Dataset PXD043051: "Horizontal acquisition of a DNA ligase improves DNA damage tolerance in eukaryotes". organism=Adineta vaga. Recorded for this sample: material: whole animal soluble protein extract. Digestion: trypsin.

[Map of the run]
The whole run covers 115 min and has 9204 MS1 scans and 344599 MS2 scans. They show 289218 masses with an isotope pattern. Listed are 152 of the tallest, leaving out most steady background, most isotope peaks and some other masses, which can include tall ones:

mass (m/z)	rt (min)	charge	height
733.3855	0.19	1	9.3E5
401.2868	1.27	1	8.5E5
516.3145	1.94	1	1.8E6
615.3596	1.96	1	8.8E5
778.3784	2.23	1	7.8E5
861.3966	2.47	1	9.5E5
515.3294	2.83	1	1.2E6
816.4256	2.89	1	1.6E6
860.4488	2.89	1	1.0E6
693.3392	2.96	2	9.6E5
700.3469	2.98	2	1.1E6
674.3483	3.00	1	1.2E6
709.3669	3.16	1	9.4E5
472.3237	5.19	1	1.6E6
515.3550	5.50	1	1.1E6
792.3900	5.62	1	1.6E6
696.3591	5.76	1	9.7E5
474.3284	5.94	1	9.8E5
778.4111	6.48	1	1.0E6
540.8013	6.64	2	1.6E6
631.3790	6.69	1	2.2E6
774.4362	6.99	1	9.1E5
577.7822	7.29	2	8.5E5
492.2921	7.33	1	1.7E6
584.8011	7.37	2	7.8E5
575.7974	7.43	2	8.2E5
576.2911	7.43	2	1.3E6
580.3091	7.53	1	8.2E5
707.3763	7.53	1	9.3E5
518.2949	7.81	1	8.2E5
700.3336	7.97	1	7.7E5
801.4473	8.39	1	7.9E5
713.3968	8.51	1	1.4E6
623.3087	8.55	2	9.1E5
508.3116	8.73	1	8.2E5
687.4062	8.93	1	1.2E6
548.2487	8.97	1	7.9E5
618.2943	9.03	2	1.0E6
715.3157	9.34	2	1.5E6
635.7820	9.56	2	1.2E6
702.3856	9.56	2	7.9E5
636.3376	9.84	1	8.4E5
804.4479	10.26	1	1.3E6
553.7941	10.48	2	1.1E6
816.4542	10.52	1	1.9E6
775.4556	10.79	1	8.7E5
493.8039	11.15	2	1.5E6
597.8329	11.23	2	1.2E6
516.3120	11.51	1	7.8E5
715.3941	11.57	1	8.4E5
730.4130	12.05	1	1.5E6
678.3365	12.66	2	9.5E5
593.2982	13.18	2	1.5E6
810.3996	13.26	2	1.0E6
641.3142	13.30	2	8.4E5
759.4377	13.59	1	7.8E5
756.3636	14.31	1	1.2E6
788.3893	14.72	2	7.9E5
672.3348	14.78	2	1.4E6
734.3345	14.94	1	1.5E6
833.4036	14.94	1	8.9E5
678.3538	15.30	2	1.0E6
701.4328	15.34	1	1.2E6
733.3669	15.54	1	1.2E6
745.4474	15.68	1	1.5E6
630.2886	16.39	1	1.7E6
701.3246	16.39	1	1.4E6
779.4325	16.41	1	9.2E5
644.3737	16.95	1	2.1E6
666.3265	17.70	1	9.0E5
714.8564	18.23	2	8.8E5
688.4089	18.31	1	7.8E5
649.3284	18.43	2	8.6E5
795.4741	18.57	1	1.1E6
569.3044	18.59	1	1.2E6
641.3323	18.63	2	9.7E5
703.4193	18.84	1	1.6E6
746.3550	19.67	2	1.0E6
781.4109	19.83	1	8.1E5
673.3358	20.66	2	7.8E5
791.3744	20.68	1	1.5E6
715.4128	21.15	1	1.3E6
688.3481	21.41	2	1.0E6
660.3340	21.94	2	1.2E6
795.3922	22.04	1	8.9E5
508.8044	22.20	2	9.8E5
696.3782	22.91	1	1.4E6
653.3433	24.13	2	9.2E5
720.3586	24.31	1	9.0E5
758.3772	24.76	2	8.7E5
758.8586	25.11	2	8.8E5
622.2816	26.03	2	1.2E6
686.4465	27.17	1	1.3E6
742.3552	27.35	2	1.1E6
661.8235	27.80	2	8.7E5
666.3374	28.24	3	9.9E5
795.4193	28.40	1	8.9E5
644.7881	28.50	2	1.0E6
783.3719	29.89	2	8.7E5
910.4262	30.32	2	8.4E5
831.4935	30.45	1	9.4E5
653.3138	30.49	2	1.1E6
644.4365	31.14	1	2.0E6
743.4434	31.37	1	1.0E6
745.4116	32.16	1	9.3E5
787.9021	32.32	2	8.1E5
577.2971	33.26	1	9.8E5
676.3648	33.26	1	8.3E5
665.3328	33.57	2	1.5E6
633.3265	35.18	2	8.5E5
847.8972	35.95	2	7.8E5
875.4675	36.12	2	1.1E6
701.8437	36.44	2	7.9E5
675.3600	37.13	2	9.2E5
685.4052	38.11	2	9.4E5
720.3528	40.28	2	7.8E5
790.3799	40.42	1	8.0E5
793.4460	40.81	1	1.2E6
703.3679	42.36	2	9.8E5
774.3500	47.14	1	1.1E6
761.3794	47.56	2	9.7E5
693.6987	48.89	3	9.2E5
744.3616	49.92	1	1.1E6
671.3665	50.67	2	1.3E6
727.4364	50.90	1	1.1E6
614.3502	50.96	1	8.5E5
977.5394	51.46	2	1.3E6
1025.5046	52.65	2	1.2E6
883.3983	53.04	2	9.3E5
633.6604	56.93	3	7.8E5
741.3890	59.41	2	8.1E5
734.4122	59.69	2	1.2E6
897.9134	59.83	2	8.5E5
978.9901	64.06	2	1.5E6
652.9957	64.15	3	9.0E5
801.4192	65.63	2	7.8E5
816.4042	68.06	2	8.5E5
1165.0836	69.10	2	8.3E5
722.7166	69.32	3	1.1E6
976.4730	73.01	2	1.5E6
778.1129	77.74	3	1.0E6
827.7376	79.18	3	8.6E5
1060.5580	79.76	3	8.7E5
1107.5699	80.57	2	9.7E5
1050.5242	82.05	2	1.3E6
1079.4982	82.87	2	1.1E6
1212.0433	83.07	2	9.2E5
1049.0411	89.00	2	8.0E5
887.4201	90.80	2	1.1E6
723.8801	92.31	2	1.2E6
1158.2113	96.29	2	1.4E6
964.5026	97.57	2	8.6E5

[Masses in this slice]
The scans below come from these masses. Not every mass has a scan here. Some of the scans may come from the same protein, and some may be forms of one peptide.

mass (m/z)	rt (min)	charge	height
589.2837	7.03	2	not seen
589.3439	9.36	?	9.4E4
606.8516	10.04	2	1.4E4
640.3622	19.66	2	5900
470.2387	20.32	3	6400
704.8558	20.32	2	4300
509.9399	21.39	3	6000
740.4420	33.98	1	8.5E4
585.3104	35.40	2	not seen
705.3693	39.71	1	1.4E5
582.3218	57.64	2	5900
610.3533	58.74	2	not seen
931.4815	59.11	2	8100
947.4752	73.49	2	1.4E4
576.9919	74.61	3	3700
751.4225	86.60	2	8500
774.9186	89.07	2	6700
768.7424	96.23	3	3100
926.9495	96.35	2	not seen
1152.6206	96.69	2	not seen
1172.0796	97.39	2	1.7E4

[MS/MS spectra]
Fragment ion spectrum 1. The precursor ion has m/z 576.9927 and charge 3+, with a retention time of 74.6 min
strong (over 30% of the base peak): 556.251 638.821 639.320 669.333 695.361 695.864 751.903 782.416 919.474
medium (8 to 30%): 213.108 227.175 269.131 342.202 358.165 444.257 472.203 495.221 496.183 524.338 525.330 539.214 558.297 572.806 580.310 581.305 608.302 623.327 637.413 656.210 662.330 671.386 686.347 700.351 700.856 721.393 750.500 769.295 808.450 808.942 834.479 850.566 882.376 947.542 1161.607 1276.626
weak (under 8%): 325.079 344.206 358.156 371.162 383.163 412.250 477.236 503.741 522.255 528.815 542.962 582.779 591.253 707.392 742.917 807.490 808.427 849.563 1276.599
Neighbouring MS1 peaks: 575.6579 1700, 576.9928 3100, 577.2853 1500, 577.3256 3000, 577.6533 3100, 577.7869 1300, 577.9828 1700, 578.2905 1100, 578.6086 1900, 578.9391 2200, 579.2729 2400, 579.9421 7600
Best candidate: LLIIDEIHLLHEDR - near certain, 99%
Annotated peaks:
y12++: 751.903
y7: 919.474
y11++ isotope: 695.864
y5: 669.333
y11++: 695.361
y6: 782.416
y10++ isotope: 639.320
y10++: 638.821
y4: 556.251
b2: 227.175
y13++: 808.450
internal IDE: 358.165
b8: 947.542
y9++: 581.305
internal DEIH: 495.221
y11-H2O++: 686.347
internal IID: 342.202
y4-NH3: 539.214
y10: 1276.626
y9: 1161.607
Likely also present: GADHDC(cam)ILVLLLVHR (3+), giving b5 496.183, y5 637.413, b6 656.210, y6 750.500, b7 769.295, y7 849.563, b8 882.376

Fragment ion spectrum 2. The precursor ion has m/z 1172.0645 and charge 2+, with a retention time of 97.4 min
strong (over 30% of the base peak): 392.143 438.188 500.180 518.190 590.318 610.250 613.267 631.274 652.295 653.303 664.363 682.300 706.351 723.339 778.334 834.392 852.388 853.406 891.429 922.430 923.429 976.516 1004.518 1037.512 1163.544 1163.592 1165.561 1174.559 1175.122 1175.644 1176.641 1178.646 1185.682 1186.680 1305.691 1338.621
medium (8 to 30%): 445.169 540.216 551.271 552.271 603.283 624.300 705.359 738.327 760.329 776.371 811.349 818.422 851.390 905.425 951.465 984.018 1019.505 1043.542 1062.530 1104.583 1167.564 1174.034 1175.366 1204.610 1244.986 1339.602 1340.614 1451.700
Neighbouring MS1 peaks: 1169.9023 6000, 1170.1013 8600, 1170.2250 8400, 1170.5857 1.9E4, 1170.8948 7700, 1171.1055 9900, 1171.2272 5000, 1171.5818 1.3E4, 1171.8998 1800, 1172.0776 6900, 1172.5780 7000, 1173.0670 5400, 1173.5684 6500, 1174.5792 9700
Best candidate: DESWIFILGNTDTGELIC(cam)MK at M+1 - very likely, 90%
Annotated peaks:
y3: 438.188
b6: 778.334
b7: 891.429
b4: 518.190
b5: 631.274
b8: 1004.518
a8: 976.516
y5: 664.363
y12: 1338.621
b4-H2O: 500.180
b5-H2O: 613.267
b6-H2O: 760.329
y4 isotope: 552.271
y6-NH3: 776.371
y4: 551.271
y13: 1451.700
y8: 951.465
a5: 603.283

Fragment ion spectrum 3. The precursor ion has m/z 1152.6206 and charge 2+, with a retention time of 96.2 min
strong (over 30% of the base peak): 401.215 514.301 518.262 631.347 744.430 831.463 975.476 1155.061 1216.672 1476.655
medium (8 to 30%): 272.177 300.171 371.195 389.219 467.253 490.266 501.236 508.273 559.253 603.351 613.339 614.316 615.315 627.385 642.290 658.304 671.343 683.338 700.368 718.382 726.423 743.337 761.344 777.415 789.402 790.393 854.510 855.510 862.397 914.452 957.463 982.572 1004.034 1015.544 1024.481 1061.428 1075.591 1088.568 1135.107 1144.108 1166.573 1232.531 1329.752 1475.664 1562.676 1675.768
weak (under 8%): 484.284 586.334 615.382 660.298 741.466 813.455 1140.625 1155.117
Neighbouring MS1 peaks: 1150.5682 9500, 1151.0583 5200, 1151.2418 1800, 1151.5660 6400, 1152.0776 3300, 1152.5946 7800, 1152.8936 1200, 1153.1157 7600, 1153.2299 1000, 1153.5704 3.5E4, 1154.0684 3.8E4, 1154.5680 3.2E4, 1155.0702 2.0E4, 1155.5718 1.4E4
Best candidate: unidentified

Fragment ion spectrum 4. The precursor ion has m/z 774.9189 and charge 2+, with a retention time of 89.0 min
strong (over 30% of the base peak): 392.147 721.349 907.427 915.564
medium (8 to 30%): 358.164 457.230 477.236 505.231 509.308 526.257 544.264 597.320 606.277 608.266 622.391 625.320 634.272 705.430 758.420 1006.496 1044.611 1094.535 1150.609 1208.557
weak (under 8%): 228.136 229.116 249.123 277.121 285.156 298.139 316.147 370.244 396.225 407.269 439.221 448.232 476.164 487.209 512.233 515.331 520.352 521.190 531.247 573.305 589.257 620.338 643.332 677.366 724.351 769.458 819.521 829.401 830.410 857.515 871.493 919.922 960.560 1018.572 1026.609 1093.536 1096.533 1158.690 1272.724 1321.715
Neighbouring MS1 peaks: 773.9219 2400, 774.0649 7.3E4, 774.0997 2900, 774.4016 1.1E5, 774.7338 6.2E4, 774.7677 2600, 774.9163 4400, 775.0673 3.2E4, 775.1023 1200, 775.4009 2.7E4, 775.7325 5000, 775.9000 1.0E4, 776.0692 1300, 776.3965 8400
Best candidate: FEDLEPLGQILFK - near certain, 99%
Annotated peaks:
y8: 915.564
b3: 392.147
b4: 505.231
y9: 1044.611
b5: 634.272
internal PLGQI: 509.308
a4: 477.236
y6: 705.430
internal EDL: 358.164
internal PLGQIL: 622.391
a5: 606.277
internal PLGQ: 396.225
internal EDLE: 487.209
y3: 407.269
y11: 1272.724
a2: 249.123
b2: 277.121
y4: 520.352
y9-H2O: 1026.609
Likely also present: NIGIMFLNEVALGR (2+), giving b2 228.136, b3 285.156, y5 515.331, y7 758.420, y9 1018.572

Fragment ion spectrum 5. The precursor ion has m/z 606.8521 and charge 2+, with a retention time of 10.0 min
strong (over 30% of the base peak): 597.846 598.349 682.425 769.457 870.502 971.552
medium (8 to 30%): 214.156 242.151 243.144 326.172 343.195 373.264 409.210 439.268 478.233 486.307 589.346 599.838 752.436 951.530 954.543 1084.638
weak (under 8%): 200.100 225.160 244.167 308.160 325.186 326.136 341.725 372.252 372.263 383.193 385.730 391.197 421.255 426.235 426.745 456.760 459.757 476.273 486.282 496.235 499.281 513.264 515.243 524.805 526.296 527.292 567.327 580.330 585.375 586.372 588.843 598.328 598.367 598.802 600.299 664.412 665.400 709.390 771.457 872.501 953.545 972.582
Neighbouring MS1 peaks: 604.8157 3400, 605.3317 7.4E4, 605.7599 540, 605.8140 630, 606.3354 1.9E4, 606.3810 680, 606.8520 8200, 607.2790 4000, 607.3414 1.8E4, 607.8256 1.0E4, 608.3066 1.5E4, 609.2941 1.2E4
Best candidate: QLTTSPVNKPK - near certain, 99%
Annotated peaks:
y6: 682.425
parent-H2O++ isotope: 598.349
y9: 971.552
parent-H2O++: 597.846
y8: 870.502
y7: 769.457
internal PVNK: 439.268
y4: 486.307
b2: 242.151
y10: 1084.638
b3: 343.195
y7-NH3: 752.436
a2: 214.156
y9-NH3: 954.543
internal NK: 243.144
b9-H2O: 951.530
b3-NH3: 326.172
y9++: 486.282
b7-H2O: 709.390
parent-NH3++: 598.328
y9-H2O: 953.545
b9-H2O++: 476.273
b3-H2O: 325.186
b5-H2O: 513.264
y5: 585.375
y3: 372.263
b4-H2O: 426.235
y2: 244.167
y8-H2O++: 426.745
y6-NH3: 665.400

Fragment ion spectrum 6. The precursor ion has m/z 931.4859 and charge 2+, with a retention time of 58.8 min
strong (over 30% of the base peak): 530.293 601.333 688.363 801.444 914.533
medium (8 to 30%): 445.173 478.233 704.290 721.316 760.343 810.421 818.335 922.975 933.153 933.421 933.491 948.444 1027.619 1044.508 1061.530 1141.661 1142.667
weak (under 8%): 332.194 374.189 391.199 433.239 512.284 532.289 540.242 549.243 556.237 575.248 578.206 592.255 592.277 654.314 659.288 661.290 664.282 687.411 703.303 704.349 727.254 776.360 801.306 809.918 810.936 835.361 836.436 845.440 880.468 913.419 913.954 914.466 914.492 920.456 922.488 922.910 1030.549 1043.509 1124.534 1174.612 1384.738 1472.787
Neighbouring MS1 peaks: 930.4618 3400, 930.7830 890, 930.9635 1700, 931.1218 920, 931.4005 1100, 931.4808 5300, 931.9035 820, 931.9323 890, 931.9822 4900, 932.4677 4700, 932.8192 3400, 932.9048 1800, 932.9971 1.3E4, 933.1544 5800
Best candidate: TAAFSNENILISAPTGAGK - near certain, 99%
Annotated peaks:
y8: 688.363
y6: 530.293
y10: 914.533
y9: 801.444
y7: 601.333
b9: 948.444
b7: 721.316
parent-NH3++: 922.975
b10: 1061.530
y12 isotope: 1142.667
y11: 1027.619
y12: 1141.661
b5: 478.233
y16++ isotope: 810.421
b10-NH3: 1044.508
b7-NH3: 704.290
b8-NH3: 818.335
y5: 433.239
y17++: 845.440
b11: 1174.612
y4: 332.194
b8: 835.361
y16++: 809.918
y14: 1384.738
a9: 920.456
b6-NH3: 575.248
b7-H2O: 703.303
b4: 391.199
parent-H2O++: 922.488
b6: 592.277
y17-H2O++: 836.436
y6-H2O: 512.284
b10-H2O: 1043.509

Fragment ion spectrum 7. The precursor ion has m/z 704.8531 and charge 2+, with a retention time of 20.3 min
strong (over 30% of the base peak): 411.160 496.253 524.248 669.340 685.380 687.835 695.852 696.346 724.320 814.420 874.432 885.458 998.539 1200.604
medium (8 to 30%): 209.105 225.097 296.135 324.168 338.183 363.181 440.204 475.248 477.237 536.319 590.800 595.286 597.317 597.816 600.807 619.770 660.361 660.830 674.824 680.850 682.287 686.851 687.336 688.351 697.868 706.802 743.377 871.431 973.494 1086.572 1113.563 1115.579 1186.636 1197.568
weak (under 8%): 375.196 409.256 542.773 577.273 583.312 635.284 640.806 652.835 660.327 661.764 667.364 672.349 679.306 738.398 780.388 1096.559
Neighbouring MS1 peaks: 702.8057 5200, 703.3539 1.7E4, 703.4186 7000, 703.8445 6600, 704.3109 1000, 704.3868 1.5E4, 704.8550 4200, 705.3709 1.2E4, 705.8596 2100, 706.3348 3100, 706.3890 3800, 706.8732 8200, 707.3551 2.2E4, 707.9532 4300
Best candidate: AHSDIAEPLHYR - near certain, 99%
Annotated peaks:
y5: 685.380
y10: 1200.604
y7: 885.458
b4: 411.160
parent-NH3++: 696.346
parent-H2O++: 695.852
y11++: 669.340
b7: 724.320
b5: 524.248
y6: 814.420
a5: 496.253
y8: 998.539
b2: 209.105
y3: 475.248
y10++: 600.807
b6: 595.286
b3: 296.135
internal HS: 225.097
y9: 1113.563
y11-NH3++: 660.830
y2: 338.183
y9-NH3: 1096.559
b6-H2O: 577.273
y11-H2O++: 660.327

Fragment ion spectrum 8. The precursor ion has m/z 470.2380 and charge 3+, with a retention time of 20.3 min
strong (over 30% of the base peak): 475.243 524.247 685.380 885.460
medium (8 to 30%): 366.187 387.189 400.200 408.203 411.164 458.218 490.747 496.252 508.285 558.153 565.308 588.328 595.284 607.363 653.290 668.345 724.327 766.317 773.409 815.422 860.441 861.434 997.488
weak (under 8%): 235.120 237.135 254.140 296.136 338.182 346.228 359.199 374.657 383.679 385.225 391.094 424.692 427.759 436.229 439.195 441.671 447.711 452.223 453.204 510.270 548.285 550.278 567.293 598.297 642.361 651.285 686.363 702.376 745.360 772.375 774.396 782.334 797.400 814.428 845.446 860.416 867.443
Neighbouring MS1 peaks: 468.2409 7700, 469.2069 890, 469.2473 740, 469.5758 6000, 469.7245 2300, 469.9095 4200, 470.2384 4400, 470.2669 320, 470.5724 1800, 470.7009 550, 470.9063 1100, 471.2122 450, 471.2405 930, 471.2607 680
The same neutral mass as scan 7, in a different charge state and at about the same time. The peaks in common include that scan's b5, b6, b7, y2, y3, y5, y6 and y7.
Best candidate: AHSDIAEPLHYR - near certain, 99%
Annotated peaks:
y5: 685.380
y3: 475.243
b5: 524.247
y7: 885.460
y4: 588.328
a5: 496.252
b6: 595.284
b7: 724.327
b4: 411.164
y3-NH3: 458.218
internal SDIA: 387.189
y6-NH3: 797.400
a6: 567.293
y6: 814.428
b3: 296.136
y2: 338.182
y9-H2O++: 548.285
y7-H2O: 867.443

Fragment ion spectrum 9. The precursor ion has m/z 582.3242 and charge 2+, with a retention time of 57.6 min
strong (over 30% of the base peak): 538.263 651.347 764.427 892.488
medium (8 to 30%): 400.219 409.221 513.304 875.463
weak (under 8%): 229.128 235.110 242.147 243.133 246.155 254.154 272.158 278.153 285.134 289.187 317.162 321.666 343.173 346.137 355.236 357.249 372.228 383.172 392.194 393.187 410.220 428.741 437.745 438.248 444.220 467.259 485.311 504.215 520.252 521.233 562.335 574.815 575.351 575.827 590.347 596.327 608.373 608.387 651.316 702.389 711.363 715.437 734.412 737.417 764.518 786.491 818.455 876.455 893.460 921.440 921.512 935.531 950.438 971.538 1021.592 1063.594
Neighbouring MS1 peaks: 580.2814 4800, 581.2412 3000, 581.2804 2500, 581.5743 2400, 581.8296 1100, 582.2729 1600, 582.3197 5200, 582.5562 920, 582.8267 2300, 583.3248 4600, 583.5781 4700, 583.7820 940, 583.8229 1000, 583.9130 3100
Best candidate: TGLQLLEYAR - near certain, 99%
Annotated peaks:
y6: 764.427
y5: 651.347
y7: 892.488
y4: 538.263
y7-NH3: 875.463
b5: 513.304
b4: 400.219
y3: 409.221
a5: 485.311
b3: 272.158
y4-H2O: 520.252
internal LE: 243.133
y7-H2O++: 437.745
b3-H2O: 254.154
y4-NH3: 521.233
b7-H2O: 737.417
y3-NH3: 392.194
internal LQL: 355.236
y2-NH3: 229.128
internal YA: 235.110
y2: 246.155
b6-H2O: 608.373

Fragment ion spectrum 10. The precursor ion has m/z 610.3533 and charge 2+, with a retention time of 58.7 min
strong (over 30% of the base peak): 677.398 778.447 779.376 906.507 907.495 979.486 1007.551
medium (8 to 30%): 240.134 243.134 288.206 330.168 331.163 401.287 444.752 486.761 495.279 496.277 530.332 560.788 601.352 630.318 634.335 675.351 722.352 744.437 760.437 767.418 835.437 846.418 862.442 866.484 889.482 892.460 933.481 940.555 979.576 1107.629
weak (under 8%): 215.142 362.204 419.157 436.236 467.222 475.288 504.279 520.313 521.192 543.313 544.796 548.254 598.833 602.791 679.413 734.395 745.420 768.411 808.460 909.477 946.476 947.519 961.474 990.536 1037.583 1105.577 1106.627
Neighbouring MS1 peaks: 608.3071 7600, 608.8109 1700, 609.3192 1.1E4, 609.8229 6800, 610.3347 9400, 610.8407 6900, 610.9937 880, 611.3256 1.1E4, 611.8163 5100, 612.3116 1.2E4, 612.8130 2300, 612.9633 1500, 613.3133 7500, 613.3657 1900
Best candidate: LVTQTFELIR - near certain, 99%
Annotated peaks:
y8: 1007.551
y6: 778.447
y5: 677.398
y7: 906.507
y3: 401.287
parent-H2O++: 601.352
y4: 530.332
y7-H2O++: 444.752
y7-NH3: 889.482
y8-H2O++: 495.279
internal EL: 243.134
internal TQT: 331.163
y6-H2O: 760.437
y2: 288.206
y8++: 504.279
b5: 543.313
y8-NH3: 990.536
y9: 1106.627

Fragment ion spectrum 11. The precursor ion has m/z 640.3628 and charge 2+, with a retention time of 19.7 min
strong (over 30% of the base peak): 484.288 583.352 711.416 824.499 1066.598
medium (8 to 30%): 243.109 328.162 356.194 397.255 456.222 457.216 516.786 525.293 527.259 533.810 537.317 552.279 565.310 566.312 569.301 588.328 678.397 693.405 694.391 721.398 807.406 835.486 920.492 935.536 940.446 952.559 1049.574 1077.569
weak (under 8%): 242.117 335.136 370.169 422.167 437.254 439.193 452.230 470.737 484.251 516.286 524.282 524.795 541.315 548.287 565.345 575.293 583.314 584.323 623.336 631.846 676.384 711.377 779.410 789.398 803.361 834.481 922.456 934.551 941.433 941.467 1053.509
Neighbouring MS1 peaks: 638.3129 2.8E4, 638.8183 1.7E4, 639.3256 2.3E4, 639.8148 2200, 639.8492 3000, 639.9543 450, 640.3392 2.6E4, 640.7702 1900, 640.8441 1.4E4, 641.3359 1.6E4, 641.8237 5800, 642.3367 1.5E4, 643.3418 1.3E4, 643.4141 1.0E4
Best candidate: NVNQIQVSHLK - near certain, 99%
Annotated peaks:
y6: 711.416
y7: 824.499
y9: 1066.598
y5: 583.352
y4: 484.288
y8: 952.559
y6-NH3: 694.391
b4: 456.222
b3: 328.162
y6-H2O: 693.405
y3: 397.255
y9-NH3++: 525.293
y8-NH3: 935.536
internal NQ: 243.109
y9-NH3: 1049.574
internal NQI: 356.194
b5-NH3: 552.279
y9++: 533.810
b5: 569.301
b4-NH3: 439.193
b7-NH3: 779.410
y9-H2O++: 524.795
parent-NH3++: 631.846
internal NQIQ: 484.251
y8-H2O: 934.551
internal VSHL: 437.254
y5-H2O: 565.345

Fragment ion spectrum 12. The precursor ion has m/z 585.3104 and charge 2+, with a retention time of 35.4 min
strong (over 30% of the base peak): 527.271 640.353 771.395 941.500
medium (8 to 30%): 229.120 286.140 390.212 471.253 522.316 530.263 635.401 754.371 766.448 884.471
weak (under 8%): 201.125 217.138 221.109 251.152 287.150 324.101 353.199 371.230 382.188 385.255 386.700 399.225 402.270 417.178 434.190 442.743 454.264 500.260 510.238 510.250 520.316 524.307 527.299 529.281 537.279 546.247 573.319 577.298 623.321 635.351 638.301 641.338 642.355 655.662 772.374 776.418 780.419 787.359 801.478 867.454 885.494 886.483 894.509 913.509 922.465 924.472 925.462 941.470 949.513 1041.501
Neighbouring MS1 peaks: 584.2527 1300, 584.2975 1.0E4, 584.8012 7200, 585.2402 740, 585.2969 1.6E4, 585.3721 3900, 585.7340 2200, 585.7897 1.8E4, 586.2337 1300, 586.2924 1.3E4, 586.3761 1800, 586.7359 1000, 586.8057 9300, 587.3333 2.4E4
Best candidate: DIGIMIHNTR - near certain, 99%
Annotated peaks:
y6: 771.395
y8: 941.500
y4: 527.271
y5: 640.353
y3: 390.212
b3: 286.140
y6-NH3: 754.371
y7: 884.471
y8++: 471.253
b5: 530.263
b2: 229.120
y8-NH3: 924.472
a4: 371.230
b4: 399.225
y5-NH3: 623.321
y4-NH3: 510.238
y7-NH3: 867.454
internal IH: 251.152
y7++: 442.743
a2: 201.125
b7: 780.419

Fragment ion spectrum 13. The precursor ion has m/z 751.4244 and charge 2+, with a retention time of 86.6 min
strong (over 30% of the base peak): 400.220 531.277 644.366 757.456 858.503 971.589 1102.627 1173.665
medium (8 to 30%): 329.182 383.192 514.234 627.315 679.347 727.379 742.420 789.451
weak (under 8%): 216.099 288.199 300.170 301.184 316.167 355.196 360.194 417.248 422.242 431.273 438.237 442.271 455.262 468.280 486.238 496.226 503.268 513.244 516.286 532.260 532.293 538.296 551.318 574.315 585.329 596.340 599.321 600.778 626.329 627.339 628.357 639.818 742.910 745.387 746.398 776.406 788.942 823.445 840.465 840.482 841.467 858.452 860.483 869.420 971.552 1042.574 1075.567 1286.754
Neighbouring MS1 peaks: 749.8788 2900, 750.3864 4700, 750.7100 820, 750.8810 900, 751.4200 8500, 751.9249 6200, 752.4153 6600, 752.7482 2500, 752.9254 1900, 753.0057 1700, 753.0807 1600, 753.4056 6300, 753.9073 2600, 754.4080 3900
Best candidate: TNIAMLTILNELR - near certain, 99%
Annotated peaks:
y7: 858.503
y5: 644.366
y8: 971.589
y10: 1173.665
y9: 1102.627
y6: 757.456
b4: 400.220
b3: 329.182
b7-H2O: 727.379
b4-NH3: 383.192
b5-NH3: 514.234
b6-NH3: 627.315
parent-H2O++: 742.420
y3: 417.248
b2: 216.099
b6-H2O: 626.329
y7-NH3: 841.467
parent-NH3++: 742.910
y11: 1286.754
b9: 971.552
b5-H2O: 513.244
y5-NH3: 627.339
b8-H2O: 840.465
b7: 745.387
y2: 288.199
internal IAM: 316.167
y7-H2O: 840.482
a3: 301.184

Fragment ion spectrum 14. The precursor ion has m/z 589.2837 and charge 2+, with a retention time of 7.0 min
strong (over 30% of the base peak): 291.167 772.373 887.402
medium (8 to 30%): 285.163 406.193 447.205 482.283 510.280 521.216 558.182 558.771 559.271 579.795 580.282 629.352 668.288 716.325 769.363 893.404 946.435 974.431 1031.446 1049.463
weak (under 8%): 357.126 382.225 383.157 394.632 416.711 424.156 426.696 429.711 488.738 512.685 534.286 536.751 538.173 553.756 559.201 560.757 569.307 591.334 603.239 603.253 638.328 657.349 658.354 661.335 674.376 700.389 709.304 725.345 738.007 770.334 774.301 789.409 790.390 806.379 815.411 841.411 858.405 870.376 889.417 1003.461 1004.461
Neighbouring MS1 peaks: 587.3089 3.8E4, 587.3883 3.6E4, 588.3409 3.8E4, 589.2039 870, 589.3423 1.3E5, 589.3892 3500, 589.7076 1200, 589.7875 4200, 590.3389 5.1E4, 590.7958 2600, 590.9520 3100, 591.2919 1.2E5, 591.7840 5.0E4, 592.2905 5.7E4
Best candidate: AGRPQFDDSGK - near certain, 99%
Annotated peaks:
b8: 887.402
b7: 772.373
y3: 291.167
parent-H2O++: 580.282
b10: 1031.446
b9: 974.431
b5: 510.280
a6: 629.352
y8: 893.404
y4: 406.193
y6: 668.288
y8++: 447.205
b3: 285.163
a9: 946.435
a5: 482.283
y5: 521.216
y10++: 553.756
a10 isotope: 1004.461
b4: 382.225
a10: 1003.461
b8-NH3: 870.376
internal PQFDD: 603.239
b6: 657.349

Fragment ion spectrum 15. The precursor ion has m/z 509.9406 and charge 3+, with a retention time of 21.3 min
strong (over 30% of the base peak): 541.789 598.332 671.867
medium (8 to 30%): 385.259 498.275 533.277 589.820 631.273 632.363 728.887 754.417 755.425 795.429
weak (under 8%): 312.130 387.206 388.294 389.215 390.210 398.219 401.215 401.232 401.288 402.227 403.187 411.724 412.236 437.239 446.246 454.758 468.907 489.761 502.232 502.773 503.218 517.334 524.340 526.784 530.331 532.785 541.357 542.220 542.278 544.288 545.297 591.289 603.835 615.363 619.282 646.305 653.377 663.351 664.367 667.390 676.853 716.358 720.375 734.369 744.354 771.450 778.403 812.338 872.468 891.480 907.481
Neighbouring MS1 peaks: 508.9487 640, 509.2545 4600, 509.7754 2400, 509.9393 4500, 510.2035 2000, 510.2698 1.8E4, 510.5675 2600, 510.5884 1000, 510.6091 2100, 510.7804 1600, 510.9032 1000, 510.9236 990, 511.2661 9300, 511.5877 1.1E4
Best candidate: ANFISSHTERPLR - near certain, 99%
Annotated peaks:
y9++: 541.789
y10++: 598.332
y11++: 671.867
y10-NH3++: 589.820
y6-NH3: 754.417
y3: 385.259
b5: 533.277
y12++: 728.887
y8++: 498.275
y12-NH3++: 720.375
b4: 446.246
y4: 541.357
y8-NH3++: 489.761
y9-H2O++: 532.785
y7-NH3: 891.480
y11-NH3++: 663.351
y5-NH3: 653.377
y6: 771.450
y7++: 454.758
internal SSH: 312.130
y4-NH3: 524.340

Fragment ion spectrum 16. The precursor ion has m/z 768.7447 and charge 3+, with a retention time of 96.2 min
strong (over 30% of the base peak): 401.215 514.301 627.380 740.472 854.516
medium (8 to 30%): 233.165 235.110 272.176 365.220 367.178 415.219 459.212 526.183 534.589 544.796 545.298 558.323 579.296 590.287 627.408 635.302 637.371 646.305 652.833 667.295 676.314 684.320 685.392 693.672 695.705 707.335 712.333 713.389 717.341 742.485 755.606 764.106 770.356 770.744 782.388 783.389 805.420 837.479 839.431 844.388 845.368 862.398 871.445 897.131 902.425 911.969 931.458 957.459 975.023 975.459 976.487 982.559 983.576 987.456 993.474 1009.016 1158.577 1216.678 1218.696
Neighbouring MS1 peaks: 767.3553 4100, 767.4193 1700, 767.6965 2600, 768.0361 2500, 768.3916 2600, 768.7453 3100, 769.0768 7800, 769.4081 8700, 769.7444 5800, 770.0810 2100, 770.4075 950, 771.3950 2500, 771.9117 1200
Best candidate: not identified

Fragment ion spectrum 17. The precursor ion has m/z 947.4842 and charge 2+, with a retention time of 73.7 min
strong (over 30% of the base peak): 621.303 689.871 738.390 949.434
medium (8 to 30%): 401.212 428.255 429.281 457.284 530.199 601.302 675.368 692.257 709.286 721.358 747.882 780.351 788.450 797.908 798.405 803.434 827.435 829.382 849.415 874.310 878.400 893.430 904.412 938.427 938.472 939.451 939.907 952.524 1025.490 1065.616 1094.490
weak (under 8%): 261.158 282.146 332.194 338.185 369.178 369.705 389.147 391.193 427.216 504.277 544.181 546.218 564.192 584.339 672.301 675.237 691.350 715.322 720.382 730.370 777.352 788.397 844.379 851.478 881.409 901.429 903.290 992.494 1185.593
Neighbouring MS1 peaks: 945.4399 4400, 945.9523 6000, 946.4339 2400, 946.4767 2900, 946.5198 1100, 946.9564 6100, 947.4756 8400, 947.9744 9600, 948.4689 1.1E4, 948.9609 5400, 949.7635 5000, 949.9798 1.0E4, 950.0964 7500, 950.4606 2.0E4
Best candidate: WITDPDTLTLPHITDR - near certain, 99%
Annotated peaks:
y6: 738.390
y12++: 689.871
y14++ isotope: 798.405
y14++: 797.908
b3: 401.212
y8: 952.524
y9: 1065.616
parent-H2O++: 938.472
y6-NH3: 721.358
b9-H2O: 1025.490
b7: 829.382
y3: 391.193
y7: 851.478
y6-H2O: 720.382
y4: 504.277

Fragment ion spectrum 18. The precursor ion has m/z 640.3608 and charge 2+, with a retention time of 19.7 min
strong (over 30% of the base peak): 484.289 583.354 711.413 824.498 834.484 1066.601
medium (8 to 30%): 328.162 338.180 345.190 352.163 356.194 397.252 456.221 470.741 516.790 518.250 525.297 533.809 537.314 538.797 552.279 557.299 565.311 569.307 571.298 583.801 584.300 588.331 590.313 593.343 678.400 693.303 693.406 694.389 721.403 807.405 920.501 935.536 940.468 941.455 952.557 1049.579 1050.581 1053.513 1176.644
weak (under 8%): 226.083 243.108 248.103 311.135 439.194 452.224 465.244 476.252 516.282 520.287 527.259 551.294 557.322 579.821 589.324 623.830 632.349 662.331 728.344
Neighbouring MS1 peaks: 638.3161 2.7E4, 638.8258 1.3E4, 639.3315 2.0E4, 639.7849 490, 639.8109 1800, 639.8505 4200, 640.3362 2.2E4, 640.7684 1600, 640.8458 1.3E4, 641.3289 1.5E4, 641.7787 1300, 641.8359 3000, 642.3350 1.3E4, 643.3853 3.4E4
Same precursor as scan 11 and at about the same time. Recurring here: that scan's y3, y4, y5, y6, y7, y8, y9 and y9++.
Best candidate: NVNQIQVSHLK - near certain, 99%
Annotated peaks:
y6: 711.413
y7: 824.498
y9: 1066.601
y5: 583.354
y4: 484.289
y8: 952.557
y8-NH3: 935.536
y6-NH3: 694.389
b4: 456.221
y6-H2O: 693.406
y9-NH3++: 525.297
b5-NH3: 552.279
internal SHL: 338.180
internal NQI: 356.194
y9++: 533.809
b3: 328.162
y9-NH3 isotope: 1050.581
b5: 569.307
y3: 397.252
y9-NH3: 1049.579
b4-NH3: 439.194
internal NQ: 243.108
b3-NH3: 311.135
internal QVSH: 452.224
b5-H2O: 551.294

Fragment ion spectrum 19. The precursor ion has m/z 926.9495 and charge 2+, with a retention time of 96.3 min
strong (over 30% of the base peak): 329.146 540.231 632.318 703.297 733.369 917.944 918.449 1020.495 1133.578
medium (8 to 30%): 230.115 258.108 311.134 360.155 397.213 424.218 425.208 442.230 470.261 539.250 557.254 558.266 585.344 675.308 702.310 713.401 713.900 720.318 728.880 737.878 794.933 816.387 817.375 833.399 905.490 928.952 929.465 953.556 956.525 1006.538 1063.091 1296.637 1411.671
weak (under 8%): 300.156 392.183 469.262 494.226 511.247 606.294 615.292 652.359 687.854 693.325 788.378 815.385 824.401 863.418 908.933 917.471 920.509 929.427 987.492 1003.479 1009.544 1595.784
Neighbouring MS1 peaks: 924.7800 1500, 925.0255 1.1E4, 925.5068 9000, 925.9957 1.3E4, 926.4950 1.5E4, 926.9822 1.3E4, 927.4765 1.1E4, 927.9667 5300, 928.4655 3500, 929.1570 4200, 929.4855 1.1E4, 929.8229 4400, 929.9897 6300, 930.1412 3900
Best candidate: QEALDYLTWTYFFR - near certain, 99%
Annotated peaks:
parent-NH3++: 918.449
y7: 1020.495
y5: 733.369
parent-H2O++: 917.944
b5-NH3: 540.231
y4: 632.318
b6-NH3: 703.297
y8: 1133.578
b3: 329.146
b5: 557.254
b2: 258.108
y10: 1411.671
b5-H2O: 539.250
b7-NH3: 816.387
b6: 720.318
y9: 1296.637
b4-NH3: 425.208
b7: 833.399
b4: 442.230
b3-H2O: 311.134
b4-H2O: 424.218
b6-H2O: 702.310
a2: 230.115
internal ALD: 300.156
b7-H2O: 815.385
y4-NH3: 615.292
y7-NH3: 1003.479
internal LDY: 392.183
y12: 1595.784
y3: 469.262

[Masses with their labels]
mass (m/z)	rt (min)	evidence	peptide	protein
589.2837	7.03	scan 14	AGRPQFDDSGK	Activating signal cointegrator 1 complex subunit 3 (A0A813MGH2)
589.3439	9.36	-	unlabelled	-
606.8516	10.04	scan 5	QLTTSPVNKPK	Activating signal cointegrator 1 complex subunit 3 (A0A813MGH2)
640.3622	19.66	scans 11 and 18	NVNQIQVSHLK	a variant or close relative of Activating signal cointegrator 1 complex subunit 3 (A0A813MGH2)
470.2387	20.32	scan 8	AHSDIAEPLHYR	a variant or close relative of Activating signal cointegrator 1 complex subunit 3 (A0A813MGH2)
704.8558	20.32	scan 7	AHSDIAEPLHYR	a variant or close relative of Activating signal cointegrator 1 complex subunit 3 (A0A813MGH2)
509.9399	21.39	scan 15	ANFISSHTERPLR	Activating signal cointegrator 1 complex subunit 3 (A0A813MGH2)
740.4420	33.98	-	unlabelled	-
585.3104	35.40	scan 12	DIGIMIHNTR	a variant or close relative of Activating signal cointegrator 1 complex subunit 3 (A0A813MGH2)
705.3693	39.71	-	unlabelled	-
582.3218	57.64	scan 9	TGLQLLEYAR	Activating signal cointegrator 1 complex subunit 3 (A0A813MGH2)
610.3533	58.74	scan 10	LVTQTFELIR	Activating signal cointegrator 1 complex subunit 3 (A0A813MGH2)
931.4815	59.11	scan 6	TAAFSNENILISAPTGAGK	Activating signal cointegrator 1 complex subunit 3 (A0A813MGH2)
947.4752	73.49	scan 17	WITDPDTLTLPHITDR	Activating signal cointegrator 1 complex subunit 3 (A0A813MGH2)
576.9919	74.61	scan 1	LLIIDEIHLLHEDR	Activating signal cointegrator 1 complex subunit 3 (A0A813MGH2)
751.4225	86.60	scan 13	TNIAMLTILNELR	Activating signal cointegrator 1 complex subunit 3 (A0A813MGH2)
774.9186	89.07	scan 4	FEDLEPLGQILFK	Activating signal cointegrator 1 complex subunit 3 (A0A813MGH2)
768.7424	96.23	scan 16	unlabelled	-
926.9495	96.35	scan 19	QEALDYLTWTYFFR	Activating signal cointegrator 1 complex subunit 3 (A0A813MGH2)
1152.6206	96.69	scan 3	unlabelled	-
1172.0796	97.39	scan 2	DESWIFILGNTDTGELIC(cam)MK at M+1	Activating signal cointegrator 1 complex subunit 3 (A0A813MGH2)

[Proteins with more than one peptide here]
- Scans 1, 2, 4, 5, 6, 7, 8, 9, 10, 11, 12, 13, 14, 15, 17, 18 and 19: 15 peptides of Activating signal cointegrator 1 complex subunit 3 (IZO911_LOCUS2241, A0A813MGH2, Adineta steineri) or of its close relatives.